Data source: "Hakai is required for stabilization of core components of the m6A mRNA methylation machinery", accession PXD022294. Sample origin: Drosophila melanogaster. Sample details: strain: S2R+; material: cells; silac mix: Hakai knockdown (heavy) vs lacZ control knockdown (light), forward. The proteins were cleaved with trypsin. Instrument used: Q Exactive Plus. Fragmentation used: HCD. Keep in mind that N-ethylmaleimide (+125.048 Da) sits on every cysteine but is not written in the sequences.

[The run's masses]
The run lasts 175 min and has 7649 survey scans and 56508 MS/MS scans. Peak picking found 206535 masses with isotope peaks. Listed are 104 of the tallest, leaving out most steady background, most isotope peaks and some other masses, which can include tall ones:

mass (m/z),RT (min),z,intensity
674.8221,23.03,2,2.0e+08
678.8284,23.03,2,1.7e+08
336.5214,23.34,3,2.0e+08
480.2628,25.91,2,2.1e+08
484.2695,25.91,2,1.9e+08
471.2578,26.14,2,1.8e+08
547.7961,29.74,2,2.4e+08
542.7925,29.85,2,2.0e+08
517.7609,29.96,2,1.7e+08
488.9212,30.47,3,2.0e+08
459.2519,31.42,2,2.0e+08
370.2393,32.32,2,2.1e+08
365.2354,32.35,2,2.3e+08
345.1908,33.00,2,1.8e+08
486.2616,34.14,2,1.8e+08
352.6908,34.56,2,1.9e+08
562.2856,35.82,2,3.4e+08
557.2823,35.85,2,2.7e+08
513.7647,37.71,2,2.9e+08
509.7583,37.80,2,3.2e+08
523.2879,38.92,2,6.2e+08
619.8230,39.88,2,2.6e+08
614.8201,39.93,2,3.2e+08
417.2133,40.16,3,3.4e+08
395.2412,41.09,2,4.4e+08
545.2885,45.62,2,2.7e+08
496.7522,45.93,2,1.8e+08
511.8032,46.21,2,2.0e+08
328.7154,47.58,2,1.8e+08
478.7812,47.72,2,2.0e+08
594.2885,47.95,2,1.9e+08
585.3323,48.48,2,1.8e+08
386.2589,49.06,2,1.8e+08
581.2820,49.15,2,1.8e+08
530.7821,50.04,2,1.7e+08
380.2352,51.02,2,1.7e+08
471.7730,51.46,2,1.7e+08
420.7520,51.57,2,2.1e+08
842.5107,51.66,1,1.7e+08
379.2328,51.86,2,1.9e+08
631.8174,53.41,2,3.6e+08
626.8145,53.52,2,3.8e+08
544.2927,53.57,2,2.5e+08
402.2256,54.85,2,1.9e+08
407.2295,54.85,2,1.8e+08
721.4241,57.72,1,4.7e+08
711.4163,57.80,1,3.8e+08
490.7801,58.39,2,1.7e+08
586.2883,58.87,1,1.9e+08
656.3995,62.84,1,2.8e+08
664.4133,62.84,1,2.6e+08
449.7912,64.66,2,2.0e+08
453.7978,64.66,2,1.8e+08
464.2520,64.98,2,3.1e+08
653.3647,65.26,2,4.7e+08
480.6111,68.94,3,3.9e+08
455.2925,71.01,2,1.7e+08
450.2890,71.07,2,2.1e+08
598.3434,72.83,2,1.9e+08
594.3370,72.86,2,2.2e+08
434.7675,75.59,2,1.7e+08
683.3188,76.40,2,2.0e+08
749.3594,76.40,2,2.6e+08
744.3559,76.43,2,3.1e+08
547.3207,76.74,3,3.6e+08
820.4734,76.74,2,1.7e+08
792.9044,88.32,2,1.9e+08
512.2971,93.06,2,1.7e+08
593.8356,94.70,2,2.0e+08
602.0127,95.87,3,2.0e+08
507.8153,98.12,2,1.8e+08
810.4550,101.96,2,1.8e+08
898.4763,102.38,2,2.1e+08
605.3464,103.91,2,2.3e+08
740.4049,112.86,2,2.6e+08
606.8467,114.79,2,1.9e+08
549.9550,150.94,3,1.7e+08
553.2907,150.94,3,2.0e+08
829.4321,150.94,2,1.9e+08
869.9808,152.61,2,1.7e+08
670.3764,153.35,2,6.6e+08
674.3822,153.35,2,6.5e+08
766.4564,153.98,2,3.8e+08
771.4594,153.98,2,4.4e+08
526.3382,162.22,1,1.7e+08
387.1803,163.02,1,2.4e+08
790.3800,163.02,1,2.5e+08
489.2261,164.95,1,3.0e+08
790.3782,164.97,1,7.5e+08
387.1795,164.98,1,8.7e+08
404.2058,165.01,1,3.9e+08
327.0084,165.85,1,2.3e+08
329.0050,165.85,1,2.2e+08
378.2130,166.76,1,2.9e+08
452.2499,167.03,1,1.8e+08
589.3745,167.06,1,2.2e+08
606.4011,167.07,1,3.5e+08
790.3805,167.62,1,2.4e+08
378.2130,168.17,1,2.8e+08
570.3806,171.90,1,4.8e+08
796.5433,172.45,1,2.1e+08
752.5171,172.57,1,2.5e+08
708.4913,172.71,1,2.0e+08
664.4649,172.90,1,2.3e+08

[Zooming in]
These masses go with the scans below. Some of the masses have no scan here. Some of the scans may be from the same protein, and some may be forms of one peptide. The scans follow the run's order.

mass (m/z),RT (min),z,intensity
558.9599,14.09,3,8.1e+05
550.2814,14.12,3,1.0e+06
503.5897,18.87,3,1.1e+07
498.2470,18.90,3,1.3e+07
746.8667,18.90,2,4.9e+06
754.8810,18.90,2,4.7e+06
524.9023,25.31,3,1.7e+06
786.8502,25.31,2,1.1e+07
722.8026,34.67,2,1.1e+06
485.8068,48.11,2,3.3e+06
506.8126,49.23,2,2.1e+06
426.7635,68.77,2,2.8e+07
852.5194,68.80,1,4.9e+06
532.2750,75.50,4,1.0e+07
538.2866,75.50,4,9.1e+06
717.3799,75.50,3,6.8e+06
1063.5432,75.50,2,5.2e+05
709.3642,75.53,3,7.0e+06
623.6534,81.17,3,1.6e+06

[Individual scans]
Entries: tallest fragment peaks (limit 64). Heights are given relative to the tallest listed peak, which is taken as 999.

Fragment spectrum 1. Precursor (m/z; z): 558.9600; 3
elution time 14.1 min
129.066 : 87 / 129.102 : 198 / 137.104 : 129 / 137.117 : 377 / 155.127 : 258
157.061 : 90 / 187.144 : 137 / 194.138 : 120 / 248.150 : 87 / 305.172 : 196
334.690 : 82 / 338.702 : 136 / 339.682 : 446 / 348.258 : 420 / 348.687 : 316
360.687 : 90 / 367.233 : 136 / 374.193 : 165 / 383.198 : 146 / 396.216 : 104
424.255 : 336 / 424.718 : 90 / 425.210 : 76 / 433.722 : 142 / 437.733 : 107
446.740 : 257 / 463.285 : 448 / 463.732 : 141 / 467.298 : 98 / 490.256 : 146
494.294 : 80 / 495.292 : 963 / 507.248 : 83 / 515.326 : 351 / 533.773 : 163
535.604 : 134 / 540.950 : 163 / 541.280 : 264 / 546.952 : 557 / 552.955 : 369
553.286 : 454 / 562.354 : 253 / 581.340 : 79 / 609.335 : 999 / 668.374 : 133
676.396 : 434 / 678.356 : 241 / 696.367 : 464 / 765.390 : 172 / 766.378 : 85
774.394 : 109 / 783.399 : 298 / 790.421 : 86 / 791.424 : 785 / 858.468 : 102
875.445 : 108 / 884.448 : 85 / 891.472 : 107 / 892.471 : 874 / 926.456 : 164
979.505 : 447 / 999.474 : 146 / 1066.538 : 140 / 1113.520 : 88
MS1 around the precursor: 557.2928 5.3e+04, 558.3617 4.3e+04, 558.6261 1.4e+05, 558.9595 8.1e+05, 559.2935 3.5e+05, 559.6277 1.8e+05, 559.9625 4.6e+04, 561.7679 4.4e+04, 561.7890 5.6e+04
Matched peaks:
y1+ +K[Label:13C(6)15N(2)]: 155.127
y3+ +GK[Label:13C(6)15N(2)]: 348.258
y4+ +D: 463.285
y5+ +V: 562.354
y6+ +N: 676.396
y6++: 338.702
y7+ +D: 791.424
y7++: 396.216
y8+ +T: 892.471
y8++: 446.740
y9+ +S: 979.505
y9++: 490.256
y10+ +S: 1066.538
y10++: 533.773
b3+ +R[Label:13C(6)15N(4)]SL: 367.233
b4+ +G: 424.255
b5+ +A: 495.292
b5++: 248.150
b6+ +N: 609.335
b6++: 305.172
b7+ +S: 696.367
b7++: 348.687
b8+ +S: 783.399
b9+ +T: 884.448
b10+ +D: 999.474
b11+ +N: 1113.520
y1-H2O+: 137.117
y7-NH3+: 774.394
y8-NH3+: 875.445
y8-H2O++: 437.733
b7-H2O+: 678.356
b7-H2O++: 339.682
b8-H2O+: 765.390
b8-NH3+: 766.378
b8-H2O++: 383.198
b9-H2O++: 433.722
a5+: 467.298
a6+: 581.340
a7+: 668.374
prec-H2O+++: 552.955
prec-NH3+++: 553.286
internal GA: 129.066
internal GK[Label:13C(6)15N(2)]: 194.138
Putative peptide: R[Label:13C(6)15N(4)]SLGANSSTDNVDGK[Label:13C(6)15N(2)]K[Label:13C(6)15N(2)] (high, 99%)
Protein: Protein peanut (pnut, P40797)

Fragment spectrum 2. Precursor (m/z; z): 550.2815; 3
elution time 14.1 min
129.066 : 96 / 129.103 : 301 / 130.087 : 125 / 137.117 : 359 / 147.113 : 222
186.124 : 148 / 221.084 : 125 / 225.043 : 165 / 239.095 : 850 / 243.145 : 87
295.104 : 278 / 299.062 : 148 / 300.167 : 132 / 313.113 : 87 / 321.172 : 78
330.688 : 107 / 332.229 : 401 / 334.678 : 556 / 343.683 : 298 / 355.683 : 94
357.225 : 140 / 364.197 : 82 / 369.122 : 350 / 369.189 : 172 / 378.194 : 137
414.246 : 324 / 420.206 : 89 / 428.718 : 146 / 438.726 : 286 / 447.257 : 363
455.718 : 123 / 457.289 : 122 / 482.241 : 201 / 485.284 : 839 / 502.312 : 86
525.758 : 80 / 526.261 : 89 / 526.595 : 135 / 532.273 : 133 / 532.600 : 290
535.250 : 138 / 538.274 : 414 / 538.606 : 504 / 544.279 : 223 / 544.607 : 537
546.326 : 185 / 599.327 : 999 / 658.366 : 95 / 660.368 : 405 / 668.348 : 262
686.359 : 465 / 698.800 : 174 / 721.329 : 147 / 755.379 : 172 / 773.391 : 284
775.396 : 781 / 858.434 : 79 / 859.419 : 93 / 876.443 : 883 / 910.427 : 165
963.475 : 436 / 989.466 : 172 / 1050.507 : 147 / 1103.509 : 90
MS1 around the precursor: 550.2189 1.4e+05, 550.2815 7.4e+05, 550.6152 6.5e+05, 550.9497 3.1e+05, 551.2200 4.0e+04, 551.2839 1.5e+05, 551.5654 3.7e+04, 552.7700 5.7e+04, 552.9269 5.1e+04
Matched peaks:
y1+ +K: 147.113
y3+ +GK: 332.229
y4+ +D: 447.257
y5+ +V: 546.326
y6+ +N: 660.368
y6++: 330.688
y7+ +D: 775.396
y8+ +T: 876.443
y8++: 438.726
y9+ +S: 963.475
y9++: 482.241
y10+ +S: 1050.507
y10++: 525.758
b3+ +RSL: 357.225
b4+ +G: 414.246
b5+ +A: 485.284
b5++: 243.145
b6+ +N: 599.327
b6++: 300.167
b7+ +S: 686.359
b7++: 343.683
b8+ +S: 773.391
b10+ +TD: 989.466
b11+ +N: 1103.509
y1-H2O+: 129.103
y1-NH3+: 130.087
y8-H2O+: 858.434
y8-NH3+: 859.419
b7-H2O+: 668.348
b7-H2O++: 334.678
b8-H2O+: 755.379
b8-H2O++: 378.194
b9-H2O++: 428.718
a5+: 457.289
a7+: 658.366
prec-H2O+++: 544.279
prec-NH3+++: 544.607
internal GA: 129.066
internal GK: 186.124
y10++ iso1: 526.261
Putative peptide: RSLGANSSTDNVDGKK (high, 99%)
Protein: Protein peanut (pnut, P40797)

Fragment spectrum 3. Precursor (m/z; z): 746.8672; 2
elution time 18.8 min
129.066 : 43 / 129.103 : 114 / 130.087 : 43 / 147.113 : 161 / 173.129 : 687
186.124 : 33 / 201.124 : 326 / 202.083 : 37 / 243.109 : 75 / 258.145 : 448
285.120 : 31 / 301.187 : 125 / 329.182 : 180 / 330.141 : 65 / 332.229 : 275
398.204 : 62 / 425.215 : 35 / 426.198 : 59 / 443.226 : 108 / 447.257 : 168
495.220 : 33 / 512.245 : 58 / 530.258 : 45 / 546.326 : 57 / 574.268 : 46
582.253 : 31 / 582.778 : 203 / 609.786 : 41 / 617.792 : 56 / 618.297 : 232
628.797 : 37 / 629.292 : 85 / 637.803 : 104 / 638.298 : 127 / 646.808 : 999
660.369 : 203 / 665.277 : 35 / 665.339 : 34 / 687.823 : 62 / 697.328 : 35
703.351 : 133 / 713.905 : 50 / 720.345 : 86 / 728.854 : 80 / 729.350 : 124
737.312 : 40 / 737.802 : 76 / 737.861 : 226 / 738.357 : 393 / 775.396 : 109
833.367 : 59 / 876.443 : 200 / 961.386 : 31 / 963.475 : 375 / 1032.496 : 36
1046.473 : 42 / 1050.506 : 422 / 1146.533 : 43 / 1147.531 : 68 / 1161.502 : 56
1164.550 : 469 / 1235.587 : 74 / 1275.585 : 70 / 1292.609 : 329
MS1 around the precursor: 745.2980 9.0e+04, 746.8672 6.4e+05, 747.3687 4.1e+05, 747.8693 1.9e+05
Against scan 2, this peptide measures about 156.10 Da lighter. Recurring here: scan 2's y3+, y4+, y5+, y6+, y7+, y8+, y9+ and y10+. Moved by the same mass: scan 2's b3+ to 201.124 (b2+ here), b4+ to 258.145 (b3+ here), b5+ to 329.182 (b4+ here), b6+ to 443.226 (b5+ here), b7+ to 530.258 (b6+ here).
Matched peaks:
y1+ +K: 147.113
y3+ +GK: 332.229
y4+ +D: 447.257
y5+ +V: 546.326
y6+ +N: 660.369
y7+ +D: 775.396
y8+ +T: 876.443
y9+ +S: 963.475
y10+ +S: 1050.506
y11+ +N: 1164.550
y11++: 582.778
y12+ +A: 1235.587
y12++: 618.297
y13+ +G: 1292.609
y13++: 646.808
y14++ +L: 703.351
b2+ +SL: 201.124
b3+ +G: 258.145
b4+ +A: 329.182
b5+ +N: 443.226
b6+ +S: 530.258
b9+ +STD: 833.367
b11+ +NV: 1046.473
b12+ +D: 1161.502
y1-H2O+: 129.103
y1-NH3+: 130.087
y10-H2O+: 1032.496
y11-H2O+: 1146.533
y11-NH3+: 1147.531
y11-NH3++: 574.268
y12-NH3++: 609.786
y13-NH3+: 1275.585
y13-H2O++: 637.803
y13-NH3++: 638.298
b5-H2O+: 425.215
b5-NH3+: 426.198
b6-H2O+: 512.245
a2+: 173.129
a4+: 301.187
prec-H2O++: 737.861
prec-NH3++: 738.357
internal GA: 129.066
internal GK: 186.124
internal NS: 202.083
internal GAN: 243.109
internal GANS: 330.141
Putative peptide: SLGANSSTDNVDGKK (high, 99%)
Protein: Protein peanut (pnut, P40797)

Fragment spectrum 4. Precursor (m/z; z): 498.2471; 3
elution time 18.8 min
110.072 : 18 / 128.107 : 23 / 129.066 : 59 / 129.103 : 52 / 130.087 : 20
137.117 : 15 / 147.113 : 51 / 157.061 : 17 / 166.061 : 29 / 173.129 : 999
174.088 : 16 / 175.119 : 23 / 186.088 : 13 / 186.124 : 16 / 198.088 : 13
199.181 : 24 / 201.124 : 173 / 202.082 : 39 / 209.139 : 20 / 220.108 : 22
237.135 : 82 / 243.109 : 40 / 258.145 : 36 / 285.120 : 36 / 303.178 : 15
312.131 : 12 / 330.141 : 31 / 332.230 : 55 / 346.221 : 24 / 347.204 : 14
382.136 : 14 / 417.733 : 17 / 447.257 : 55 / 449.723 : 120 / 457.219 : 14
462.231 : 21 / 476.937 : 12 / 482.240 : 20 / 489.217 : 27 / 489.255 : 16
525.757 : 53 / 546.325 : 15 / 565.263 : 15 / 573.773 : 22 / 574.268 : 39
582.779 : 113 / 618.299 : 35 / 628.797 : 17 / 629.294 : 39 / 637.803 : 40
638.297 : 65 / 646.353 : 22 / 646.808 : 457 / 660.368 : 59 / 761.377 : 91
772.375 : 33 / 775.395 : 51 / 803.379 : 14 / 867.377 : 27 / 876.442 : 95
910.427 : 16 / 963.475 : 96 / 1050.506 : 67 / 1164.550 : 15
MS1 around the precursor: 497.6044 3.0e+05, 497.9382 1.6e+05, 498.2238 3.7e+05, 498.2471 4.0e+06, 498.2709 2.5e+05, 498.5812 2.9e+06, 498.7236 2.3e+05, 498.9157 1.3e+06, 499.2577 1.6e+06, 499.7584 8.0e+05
The same neutral mass as scan 3, in a different charge state and at about the same time. The peaks in common include that scan's y7+, y8+, y9+, y10+, y11+, y11++, y12++ and y13++.
Matched peaks:
y1+ +K: 147.113
y3+ +GK: 332.230
y4+ +D: 447.257
y5+ +V: 546.325
y6+ +N: 660.368
y7+ +D: 775.395
y8+ +T: 876.442
y9+ +S: 963.475
y9++: 482.240
y10+ +S: 1050.506
y10++: 525.757
y11+ +N: 1164.550
y11++: 582.779
y12++ +A: 618.299
y13++ +G: 646.808
b2+ +SL: 201.124
b3+ +G: 258.145
y1-H2O+: 129.103
y1-NH3+: 130.087
y11-H2O++: 573.773
y11-NH3++: 574.268
y13-H2O++: 637.803
y13-NH3++: 638.297
a2+: 173.129
internal GA: 129.066
internal NS-CO: 174.088
internal AN: 186.088
internal GK: 186.124
internal NS: 202.082
internal GAN: 243.109
internal GANS: 330.141
Putative peptide: SLGANSSTDNVDGKK (high, 99%)
Protein: Protein peanut (pnut, P40797)

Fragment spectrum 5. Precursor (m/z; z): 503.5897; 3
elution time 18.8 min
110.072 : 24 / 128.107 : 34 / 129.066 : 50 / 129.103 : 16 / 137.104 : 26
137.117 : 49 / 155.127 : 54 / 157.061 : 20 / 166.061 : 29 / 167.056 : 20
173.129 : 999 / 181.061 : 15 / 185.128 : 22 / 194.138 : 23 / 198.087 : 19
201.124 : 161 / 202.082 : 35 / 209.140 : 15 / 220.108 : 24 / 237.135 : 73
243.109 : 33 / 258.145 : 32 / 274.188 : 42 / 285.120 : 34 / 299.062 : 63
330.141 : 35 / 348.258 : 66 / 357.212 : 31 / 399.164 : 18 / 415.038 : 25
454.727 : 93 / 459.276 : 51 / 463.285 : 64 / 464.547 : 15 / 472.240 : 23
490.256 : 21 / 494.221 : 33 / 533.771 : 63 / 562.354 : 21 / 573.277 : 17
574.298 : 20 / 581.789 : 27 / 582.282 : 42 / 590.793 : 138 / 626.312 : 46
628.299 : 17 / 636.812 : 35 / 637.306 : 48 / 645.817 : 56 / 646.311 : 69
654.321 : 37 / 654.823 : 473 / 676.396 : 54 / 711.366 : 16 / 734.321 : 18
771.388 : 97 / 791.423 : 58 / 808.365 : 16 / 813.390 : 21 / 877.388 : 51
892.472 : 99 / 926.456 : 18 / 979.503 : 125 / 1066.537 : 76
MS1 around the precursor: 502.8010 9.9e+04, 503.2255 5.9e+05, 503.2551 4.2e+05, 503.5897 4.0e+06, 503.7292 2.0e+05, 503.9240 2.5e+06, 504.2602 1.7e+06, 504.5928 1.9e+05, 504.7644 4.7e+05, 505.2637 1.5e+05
Compared with scan 3, the neutral mass is about 16.03 Da heavier. The peaks in common include that scan's b2+ and b3+. Shifted by that mass: scan 3's y3+ to 348.258, y4+ to 463.285, y5+ to 562.354, y6+ to 676.396, y7+ to 791.423.
Matched peaks:
y1+ +K[Label:13C(6)15N(2)]: 155.127
y3+ +GK[Label:13C(6)15N(2)]: 348.258
y4+ +D: 463.285
y5+ +V: 562.354
y6+ +N: 676.396
y7+ +D: 791.423
y8+ +T: 892.472
y9+ +S: 979.503
y9++: 490.256
y10+ +S: 1066.537
y10++: 533.771
y11++ +N: 590.793
y12++ +A: 626.312
y13++ +G: 654.823
y14++ +L: 711.366
b2+ +SL: 201.124
b3+ +G: 258.145
y1-H2O+: 137.117
y11-H2O++: 581.789
y11-NH3++: 582.282
y13-H2O++: 645.817
y13-NH3++: 646.311
a2+: 173.129
internal GA: 129.066
internal GK[Label:13C(6)15N(2)]: 194.138
internal NS: 202.082
internal GAN: 243.109
internal GANS: 330.141
Putative peptide: SLGANSSTDNVDGK[Label:13C(6)15N(2)]K[Label:13C(6)15N(2)] (high, 99%)
Protein: Protein peanut (pnut, P40797)

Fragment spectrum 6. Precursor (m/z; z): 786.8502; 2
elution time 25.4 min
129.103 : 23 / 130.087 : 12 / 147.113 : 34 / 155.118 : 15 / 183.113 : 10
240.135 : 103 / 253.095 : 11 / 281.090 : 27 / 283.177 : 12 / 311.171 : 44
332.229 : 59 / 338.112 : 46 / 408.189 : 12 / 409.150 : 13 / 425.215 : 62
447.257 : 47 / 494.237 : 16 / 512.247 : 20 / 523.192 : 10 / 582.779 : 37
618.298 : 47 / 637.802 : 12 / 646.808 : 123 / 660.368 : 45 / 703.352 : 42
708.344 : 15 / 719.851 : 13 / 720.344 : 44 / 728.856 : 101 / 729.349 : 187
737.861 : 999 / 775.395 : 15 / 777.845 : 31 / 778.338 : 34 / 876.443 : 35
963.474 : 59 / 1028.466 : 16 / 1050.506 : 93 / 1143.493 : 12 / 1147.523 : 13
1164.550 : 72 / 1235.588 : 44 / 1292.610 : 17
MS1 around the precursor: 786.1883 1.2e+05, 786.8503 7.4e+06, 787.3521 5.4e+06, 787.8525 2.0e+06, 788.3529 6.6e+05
Compared with scan 3, the neutral mass is about 79.97 Da heavier. Shared peaks include scan 3's y10+, y11+, y11++, y12+, y12++, y13+, y13++ and y14++. Moved by the same mass: that scan's b2+ to 281.090, b3+ to 338.112, b4+ to 409.150, b5+ to 523.192.
Matched peaks:
y1+ +K: 147.113
y3+ +GK: 332.229
y4+ +D: 447.257
y6+ +NV: 660.368
y7+ +D: 775.395
y8+ +T: 876.443
y9+ +S: 963.474
y10+ +S: 1050.506
y11+ +N: 1164.550
y11++: 582.779
y12+ +A: 1235.588
y12++: 618.298
y13+ +G: 1292.610
y13++: 646.808
y14++ +L: 703.352
b2+ +S[Phospho]L: 281.090
b3+ +G: 338.112
b4+ +A: 409.150
b5+ +N: 523.192
y1-H2O+: 129.103
y1-NH3+: 130.087
y11-NH3+: 1147.523
y13-H2O++: 637.802
b2-H3PO4+: 183.113
b3-H3PO4+: 240.135
b4-H3PO4+: 311.171
b5-H3PO4+: 425.215
b6-H3PO4+: 512.247
b11-H3PO4+: 1028.466
b12-H3PO4+: 1143.493
a2+: 253.095
prec-H3PO4++: 737.861
prec-H2O++: 777.845
prec-NH3++: 778.338
Putative peptide: S[Phospho]LGANSSTDNVDGKK (high, 99%)
Protein: Protein peanut (pnut, P40797)

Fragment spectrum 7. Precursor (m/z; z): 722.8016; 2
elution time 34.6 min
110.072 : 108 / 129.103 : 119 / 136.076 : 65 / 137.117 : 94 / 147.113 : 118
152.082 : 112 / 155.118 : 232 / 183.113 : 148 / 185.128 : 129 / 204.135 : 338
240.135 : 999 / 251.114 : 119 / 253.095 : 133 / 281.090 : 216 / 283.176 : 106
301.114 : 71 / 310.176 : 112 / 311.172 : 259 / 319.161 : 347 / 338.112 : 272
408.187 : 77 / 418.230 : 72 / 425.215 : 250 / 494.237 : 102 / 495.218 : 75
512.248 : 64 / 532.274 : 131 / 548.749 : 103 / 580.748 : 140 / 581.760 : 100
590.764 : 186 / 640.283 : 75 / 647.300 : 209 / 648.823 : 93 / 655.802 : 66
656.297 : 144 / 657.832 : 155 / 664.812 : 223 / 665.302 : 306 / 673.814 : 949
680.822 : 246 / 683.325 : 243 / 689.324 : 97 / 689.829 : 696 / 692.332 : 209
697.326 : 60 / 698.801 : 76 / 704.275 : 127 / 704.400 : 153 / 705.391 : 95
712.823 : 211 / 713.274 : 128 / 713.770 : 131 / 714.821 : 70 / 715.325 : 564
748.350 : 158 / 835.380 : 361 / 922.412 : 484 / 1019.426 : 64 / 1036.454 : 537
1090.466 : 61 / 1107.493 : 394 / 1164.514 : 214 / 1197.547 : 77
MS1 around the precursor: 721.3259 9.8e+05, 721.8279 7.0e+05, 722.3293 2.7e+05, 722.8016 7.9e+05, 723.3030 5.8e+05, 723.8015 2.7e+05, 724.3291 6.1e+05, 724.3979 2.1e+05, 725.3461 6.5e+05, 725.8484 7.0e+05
Compared with scan 6, this peptide measures about 128.10 Da lighter. Recurring here: that scan's b2+, b3+ and y1+. Shifted by that mass: scan 6's y3+ to 204.135 (y2+ here), y4+ to 319.161 (y3+ here), y6+ to 532.274 (y5+ here), y7+ to 647.300 (y6+ here), y8+ to 748.350 (y7+ here).
Matched peaks:
y1+ +K: 147.113
y2+ +G: 204.135
y3+ +D: 319.161
y4+ +V: 418.230
y5+ +N: 532.274
y6+ +D: 647.300
y7+ +T: 748.350
y8+ +S: 835.380
y9+ +S: 922.412
y10+ +N: 1036.454
y11+ +A: 1107.493
y12+ +G: 1164.514
b2+ +S[Phospho]L: 281.090
b3+ +G: 338.112
y1-H2O+: 129.103
y10-NH3+: 1019.426
y11-NH3+: 1090.466
b2-H3PO4+: 183.113
b3-H3PO4+: 240.135
b4-H3PO4+: 311.172
b5-H3PO4+: 425.215
b6-H3PO4+: 512.248
a2+: 253.095
prec-H3PO4++: 673.814
Putative peptide: S[Phospho]LGANSSTDNVDGK (high, 99%)
Protein: Protein peanut (pnut, P40797)

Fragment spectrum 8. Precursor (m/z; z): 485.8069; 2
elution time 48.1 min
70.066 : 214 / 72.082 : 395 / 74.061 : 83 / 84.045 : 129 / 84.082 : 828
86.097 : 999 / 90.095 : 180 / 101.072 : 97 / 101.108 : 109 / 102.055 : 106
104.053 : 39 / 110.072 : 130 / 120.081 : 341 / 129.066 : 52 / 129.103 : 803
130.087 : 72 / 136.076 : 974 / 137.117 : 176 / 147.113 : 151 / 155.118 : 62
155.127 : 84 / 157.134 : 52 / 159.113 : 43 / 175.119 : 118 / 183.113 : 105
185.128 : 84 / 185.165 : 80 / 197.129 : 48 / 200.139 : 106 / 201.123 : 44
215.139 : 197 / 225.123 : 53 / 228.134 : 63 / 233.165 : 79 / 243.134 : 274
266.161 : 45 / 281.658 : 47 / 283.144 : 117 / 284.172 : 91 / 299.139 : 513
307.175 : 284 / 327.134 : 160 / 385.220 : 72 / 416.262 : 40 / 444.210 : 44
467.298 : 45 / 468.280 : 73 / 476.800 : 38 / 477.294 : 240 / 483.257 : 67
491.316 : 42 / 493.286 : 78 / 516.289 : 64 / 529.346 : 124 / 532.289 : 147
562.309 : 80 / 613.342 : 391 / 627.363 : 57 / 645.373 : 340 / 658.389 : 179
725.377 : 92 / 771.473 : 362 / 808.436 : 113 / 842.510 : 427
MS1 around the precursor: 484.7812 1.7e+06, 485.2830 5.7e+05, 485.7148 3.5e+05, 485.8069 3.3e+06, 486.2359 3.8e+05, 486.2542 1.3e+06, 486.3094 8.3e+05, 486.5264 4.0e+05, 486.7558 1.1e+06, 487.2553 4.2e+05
Matched peaks:
y1+ +R: 175.119
y3+ +QI: 416.262
y4+ +L: 529.346
y5+ +E: 658.389
y6+ +L: 771.473
y7+ +A: 842.510
b2+ +KA: 200.139
b2-NH3+: 183.113
a1+: 101.108
prec-H2O++: 476.800
prec-NH3++: 477.294
imm. E-H2O: 84.045
imm. K-NH3: 84.082
imm. L/I: 86.097
imm. Q: 101.072
imm. E: 102.055
Putative peptide: KALELQIR (high, 99%)
Protein: Protein peanut (pnut, P40797)
Probably co-isolated: YYIFTHK [z=2] - y1+ 147.113, y2+ 284.172, b2+ 327.134, y3+ 385.220, y4+ 532.289, y5+ 645.373, y6+ 808.436

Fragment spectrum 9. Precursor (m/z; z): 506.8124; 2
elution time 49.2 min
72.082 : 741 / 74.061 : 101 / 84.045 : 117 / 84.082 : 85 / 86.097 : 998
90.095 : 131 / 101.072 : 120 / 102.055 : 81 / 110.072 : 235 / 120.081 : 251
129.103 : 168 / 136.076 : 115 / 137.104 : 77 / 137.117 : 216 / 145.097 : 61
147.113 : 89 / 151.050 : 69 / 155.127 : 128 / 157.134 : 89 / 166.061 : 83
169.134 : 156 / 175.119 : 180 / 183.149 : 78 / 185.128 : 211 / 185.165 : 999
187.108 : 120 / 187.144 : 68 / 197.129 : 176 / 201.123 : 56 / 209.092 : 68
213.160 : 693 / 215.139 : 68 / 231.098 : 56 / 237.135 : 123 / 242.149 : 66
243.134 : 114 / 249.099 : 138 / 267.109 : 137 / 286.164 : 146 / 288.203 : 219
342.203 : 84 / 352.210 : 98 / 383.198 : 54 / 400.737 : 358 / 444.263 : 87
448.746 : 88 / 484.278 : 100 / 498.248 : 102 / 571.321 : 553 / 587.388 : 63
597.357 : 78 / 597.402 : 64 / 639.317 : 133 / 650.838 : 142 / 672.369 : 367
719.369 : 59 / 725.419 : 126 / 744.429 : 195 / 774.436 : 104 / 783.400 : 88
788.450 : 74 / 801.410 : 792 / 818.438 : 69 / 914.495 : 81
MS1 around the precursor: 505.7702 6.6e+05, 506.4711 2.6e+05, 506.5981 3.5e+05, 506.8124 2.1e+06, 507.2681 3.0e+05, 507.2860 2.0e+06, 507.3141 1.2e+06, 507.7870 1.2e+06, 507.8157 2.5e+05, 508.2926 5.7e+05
Matched peaks: no assignments
Putative peptide: none found

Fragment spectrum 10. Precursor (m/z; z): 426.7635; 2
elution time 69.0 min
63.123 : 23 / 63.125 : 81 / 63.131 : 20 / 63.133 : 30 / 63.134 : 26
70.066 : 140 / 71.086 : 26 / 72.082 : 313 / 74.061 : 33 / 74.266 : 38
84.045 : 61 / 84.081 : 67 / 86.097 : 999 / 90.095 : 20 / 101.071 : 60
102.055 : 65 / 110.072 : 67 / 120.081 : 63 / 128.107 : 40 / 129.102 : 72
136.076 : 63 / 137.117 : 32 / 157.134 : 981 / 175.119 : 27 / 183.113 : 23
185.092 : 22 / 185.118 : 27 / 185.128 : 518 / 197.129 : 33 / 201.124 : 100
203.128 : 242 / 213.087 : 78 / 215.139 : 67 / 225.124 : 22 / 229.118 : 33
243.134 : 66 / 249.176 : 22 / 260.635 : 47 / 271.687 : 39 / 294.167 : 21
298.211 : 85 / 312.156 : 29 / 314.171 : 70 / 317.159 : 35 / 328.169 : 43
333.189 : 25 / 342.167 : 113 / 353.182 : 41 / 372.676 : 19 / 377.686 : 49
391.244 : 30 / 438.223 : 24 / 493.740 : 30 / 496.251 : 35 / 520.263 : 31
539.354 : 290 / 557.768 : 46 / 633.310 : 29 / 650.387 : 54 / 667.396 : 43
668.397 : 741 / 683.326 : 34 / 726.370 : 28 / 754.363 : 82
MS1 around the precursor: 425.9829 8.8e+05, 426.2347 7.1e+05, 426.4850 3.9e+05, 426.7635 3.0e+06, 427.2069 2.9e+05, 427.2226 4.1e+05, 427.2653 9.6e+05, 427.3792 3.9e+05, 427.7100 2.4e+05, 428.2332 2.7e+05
Matched peaks:
y2+ +IR[Label:13C(6)15N(4)]: 298.211
y4+ +LQ: 539.354
y6++ +LE: 391.244
b2+ +AL: 185.128
b3+ +E: 314.171
b6+ +LQI: 668.397
b6-H2O+: 650.387
a2+: 157.134
internal LE-CO: 215.139
internal LE-H2O: 225.124
internal LE: 243.134
imm. E-H2O: 84.045
imm. L/I: 86.097
imm. Q: 101.071
imm. E: 102.055
Putative peptide: ALELQIR[Label:13C(6)15N(4)] (fairly high, 95%)
Protein: Protein peanut (pnut, P40797)

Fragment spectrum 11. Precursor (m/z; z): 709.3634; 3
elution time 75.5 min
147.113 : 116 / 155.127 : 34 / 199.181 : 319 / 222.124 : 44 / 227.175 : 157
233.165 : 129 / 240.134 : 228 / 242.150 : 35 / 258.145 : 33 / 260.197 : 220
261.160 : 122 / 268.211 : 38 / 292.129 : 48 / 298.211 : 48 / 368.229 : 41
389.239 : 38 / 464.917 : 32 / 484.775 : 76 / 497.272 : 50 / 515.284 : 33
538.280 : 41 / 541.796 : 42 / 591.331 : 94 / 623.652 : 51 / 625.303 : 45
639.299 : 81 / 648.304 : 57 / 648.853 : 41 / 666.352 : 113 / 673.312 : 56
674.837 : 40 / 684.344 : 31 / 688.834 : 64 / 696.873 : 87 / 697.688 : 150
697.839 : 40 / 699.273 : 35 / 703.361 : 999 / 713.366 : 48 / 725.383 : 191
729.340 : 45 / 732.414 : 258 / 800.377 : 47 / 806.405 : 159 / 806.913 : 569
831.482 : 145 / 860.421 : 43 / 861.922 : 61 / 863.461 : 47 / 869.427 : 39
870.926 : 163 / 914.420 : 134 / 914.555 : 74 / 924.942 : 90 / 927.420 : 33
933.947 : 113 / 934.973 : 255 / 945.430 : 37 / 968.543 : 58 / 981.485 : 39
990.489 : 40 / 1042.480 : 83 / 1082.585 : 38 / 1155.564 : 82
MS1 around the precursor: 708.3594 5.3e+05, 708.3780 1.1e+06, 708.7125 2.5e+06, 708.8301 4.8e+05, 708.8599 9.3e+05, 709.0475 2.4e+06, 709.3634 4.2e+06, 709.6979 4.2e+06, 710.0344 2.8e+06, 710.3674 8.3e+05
Matched peaks:
y1+ +K: 147.113
y2+ +L: 260.197
y3+ +E: 389.239
y6+ +TLE: 732.414
y7+ +V: 831.482
y8+ +H: 968.543
y8++: 484.775
y9+ +N: 1082.585
y9++: 541.796
y10++ +V: 591.331
y12++ +ED: 713.366
y13++ +W: 806.405
y14++ +E: 870.926
y15++ +K: 934.973
y15+++: 623.652
y16+++ +K: 666.352
b2+ +EK: 258.145
b4+ +KE: 515.284
b7+ +WED: 945.430
b10++ +VNH: 648.304
b11++ +V: 697.839
b14++ +TLE: 869.427
b15++ +E: 933.947
b16++ +L: 990.489
y14-H2O++: 861.922
b2-H2O+: 240.134
b3-H2O+: 368.229
b4-H2O+: 497.272
b7-H2O+: 927.420
b10-H2O++: 639.299
b11-H2O++: 688.834
b14-H2O++: 860.421
b15-H2O++: 924.942
b16-H2O++: 981.485
prec-H2O+++: 703.361
Putative peptide: EKKEWEDVNHVTLEELK (high, 99%)
Protein: Protein peanut (pnut, P40797)

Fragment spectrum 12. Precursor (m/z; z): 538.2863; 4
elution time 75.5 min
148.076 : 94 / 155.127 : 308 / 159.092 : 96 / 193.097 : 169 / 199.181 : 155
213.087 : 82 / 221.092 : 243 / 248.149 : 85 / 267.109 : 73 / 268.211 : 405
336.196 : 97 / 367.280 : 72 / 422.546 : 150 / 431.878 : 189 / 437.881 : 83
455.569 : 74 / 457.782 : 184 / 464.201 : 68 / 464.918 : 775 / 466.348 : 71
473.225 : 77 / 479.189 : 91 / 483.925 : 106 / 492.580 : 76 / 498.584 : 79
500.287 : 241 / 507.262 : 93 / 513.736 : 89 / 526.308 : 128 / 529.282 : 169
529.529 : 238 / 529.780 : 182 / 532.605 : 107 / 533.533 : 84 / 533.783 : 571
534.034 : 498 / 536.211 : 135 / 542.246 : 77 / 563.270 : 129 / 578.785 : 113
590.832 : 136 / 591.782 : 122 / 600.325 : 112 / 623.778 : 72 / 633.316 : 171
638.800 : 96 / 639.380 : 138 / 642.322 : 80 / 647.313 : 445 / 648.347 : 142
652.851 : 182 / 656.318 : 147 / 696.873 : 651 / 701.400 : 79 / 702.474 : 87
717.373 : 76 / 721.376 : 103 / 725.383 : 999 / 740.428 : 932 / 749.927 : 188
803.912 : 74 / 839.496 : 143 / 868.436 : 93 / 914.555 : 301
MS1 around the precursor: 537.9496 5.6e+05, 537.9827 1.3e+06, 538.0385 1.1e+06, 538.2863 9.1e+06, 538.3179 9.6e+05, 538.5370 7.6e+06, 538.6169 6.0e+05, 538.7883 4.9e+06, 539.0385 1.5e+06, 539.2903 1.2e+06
Matched peaks:
y1+ +K[Label:13C(6)15N(2)]: 155.127
y2+ +L: 268.211
y5+ +LEE: 639.380
y6+ +T: 740.428
y7+ +V: 839.496
y11++: 652.851
y12++ +E: 717.373
b10++: 656.318
b10+++: 437.881
b2-H2O+: 248.149
b9-H2O++: 578.785
b10-H2O++: 647.313
b13-H2O++: 803.912
b14-H2O++: 868.436
prec-H2O++++: 533.783
prec-NH3++++: 534.034
internal TLEE: 473.225
imm. W: 159.092
Putative peptide: EK[Label:13C(6)15N(2)]K[Label:13C(6)15N(2)]EWEDVNHVTLEELK[Label:13C(6)15N(2)] (fairly high, 85%); or something unlisted (very low, 15%)
Protein: Protein peanut (pnut, P40797)

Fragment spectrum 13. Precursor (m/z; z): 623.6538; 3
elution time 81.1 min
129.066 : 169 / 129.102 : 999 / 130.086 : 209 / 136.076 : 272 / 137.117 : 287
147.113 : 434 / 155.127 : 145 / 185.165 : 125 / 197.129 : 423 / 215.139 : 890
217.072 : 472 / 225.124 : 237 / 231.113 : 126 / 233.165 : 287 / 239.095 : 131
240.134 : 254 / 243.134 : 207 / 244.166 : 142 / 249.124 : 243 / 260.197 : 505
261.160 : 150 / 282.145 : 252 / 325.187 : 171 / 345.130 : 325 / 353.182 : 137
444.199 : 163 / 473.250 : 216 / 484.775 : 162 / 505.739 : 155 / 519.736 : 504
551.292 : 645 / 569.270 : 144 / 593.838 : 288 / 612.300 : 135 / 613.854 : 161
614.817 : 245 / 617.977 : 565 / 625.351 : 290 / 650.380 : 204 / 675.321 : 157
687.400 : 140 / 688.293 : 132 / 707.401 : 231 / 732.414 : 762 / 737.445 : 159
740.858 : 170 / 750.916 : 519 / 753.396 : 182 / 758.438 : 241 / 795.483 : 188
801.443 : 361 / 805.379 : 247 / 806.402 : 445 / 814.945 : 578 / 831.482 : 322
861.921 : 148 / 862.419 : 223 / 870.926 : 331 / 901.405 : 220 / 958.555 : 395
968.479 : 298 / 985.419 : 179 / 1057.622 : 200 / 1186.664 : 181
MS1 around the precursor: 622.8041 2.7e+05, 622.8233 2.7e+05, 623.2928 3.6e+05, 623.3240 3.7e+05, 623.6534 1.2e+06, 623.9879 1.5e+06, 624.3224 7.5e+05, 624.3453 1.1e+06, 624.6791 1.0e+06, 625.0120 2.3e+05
Relative to scan 11, this peptide measures about 257.13 Da lighter. Shared peaks include scan 11's y1+, y2+, y6+, y7+, y8++, y13++ and y14++. Shifted by that mass, divided by the ion's charge: scan 11's b7+ to 688.293 (b5+ here), b10++ to 519.736 (b8++ here), b11++ to 569.270 (b9++ here), b14++ to 740.858 (b12++ here), b15++ to 805.379 (b13++ here).
Matched peaks:
y1+ +K: 147.113
y2+ +L: 260.197
y6+: 732.414
y7+ +V: 831.482
y8++ +H: 484.775
y13++: 806.402
y14++ +E: 870.926
b5+: 688.293
b7+ +VN: 901.405
b8++ +H: 519.736
b9++ +V: 569.270
b12++ +TLE: 740.858
b13++ +E: 805.379
b14++ +L: 861.921
y1-H2O+: 129.102
y1-NH3+: 130.086
y14-NH3++: 862.419
b2-H2O+: 240.134
prec-NH3+++: 617.977
Putative peptide: KEWEDVNHVTLEELK (high, 99%)
Protein: Protein peanut (pnut, P40797)

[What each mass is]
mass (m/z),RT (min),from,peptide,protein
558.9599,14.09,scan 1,R[Label:13C(6)15N(4)]SLGANSSTDNVDGK[Label:13C(6)15N(2)]K[Label:13C(6)15N(2)],pnut
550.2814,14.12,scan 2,RSLGANSSTDNVDGKK,pnut
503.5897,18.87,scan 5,SLGANSSTDNVDGK[Label:13C(6)15N(2)]K[Label:13C(6)15N(2)],pnut
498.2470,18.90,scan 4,SLGANSSTDNVDGKK,pnut
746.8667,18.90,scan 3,SLGANSSTDNVDGKK,pnut
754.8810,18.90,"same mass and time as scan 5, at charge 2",SLGANSSTDNVDGK[Label:13C(6)15N(2)]K[Label:13C(6)15N(2)],pnut
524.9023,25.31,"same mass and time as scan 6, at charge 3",S[Phospho]LGANSSTDNVDGKK,pnut
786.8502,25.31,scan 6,S[Phospho]LGANSSTDNVDGKK,pnut
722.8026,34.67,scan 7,S[Phospho]LGANSSTDNVDGK,pnut
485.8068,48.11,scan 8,KALELQIR,pnut
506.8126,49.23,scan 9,no label,-
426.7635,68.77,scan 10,ALELQIR[Label:13C(6)15N(4)],pnut
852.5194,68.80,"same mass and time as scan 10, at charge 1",ALELQIR[Label:13C(6)15N(4)],pnut
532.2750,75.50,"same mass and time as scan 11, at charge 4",EKKEWEDVNHVTLEELK,pnut
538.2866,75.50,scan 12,EK[Label:13C(6)15N(2)]K[Label:13C(6)15N(2)]EWEDVNHVTLEELK[Label:13C(6)15N(2)],pnut
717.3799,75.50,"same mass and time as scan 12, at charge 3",EK[Label:13C(6)15N(2)]K[Label:13C(6)15N(2)]EWEDVNHVTLEELK[Label:13C(6)15N(2)],pnut
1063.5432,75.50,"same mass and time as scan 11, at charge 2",EKKEWEDVNHVTLEELK,pnut
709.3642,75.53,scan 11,EKKEWEDVNHVTLEELK,pnut
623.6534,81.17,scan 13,KEWEDVNHVTLEELK,pnut

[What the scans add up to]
- Scans 1, 2, 3, 4, 5, 6, 7, 8, 10, 11, 12 and 13: 7 peptides of Protein peanut (pnut, P40797). These scans cover residues 479-486, 498-514 and 516-531 of its 539 residues.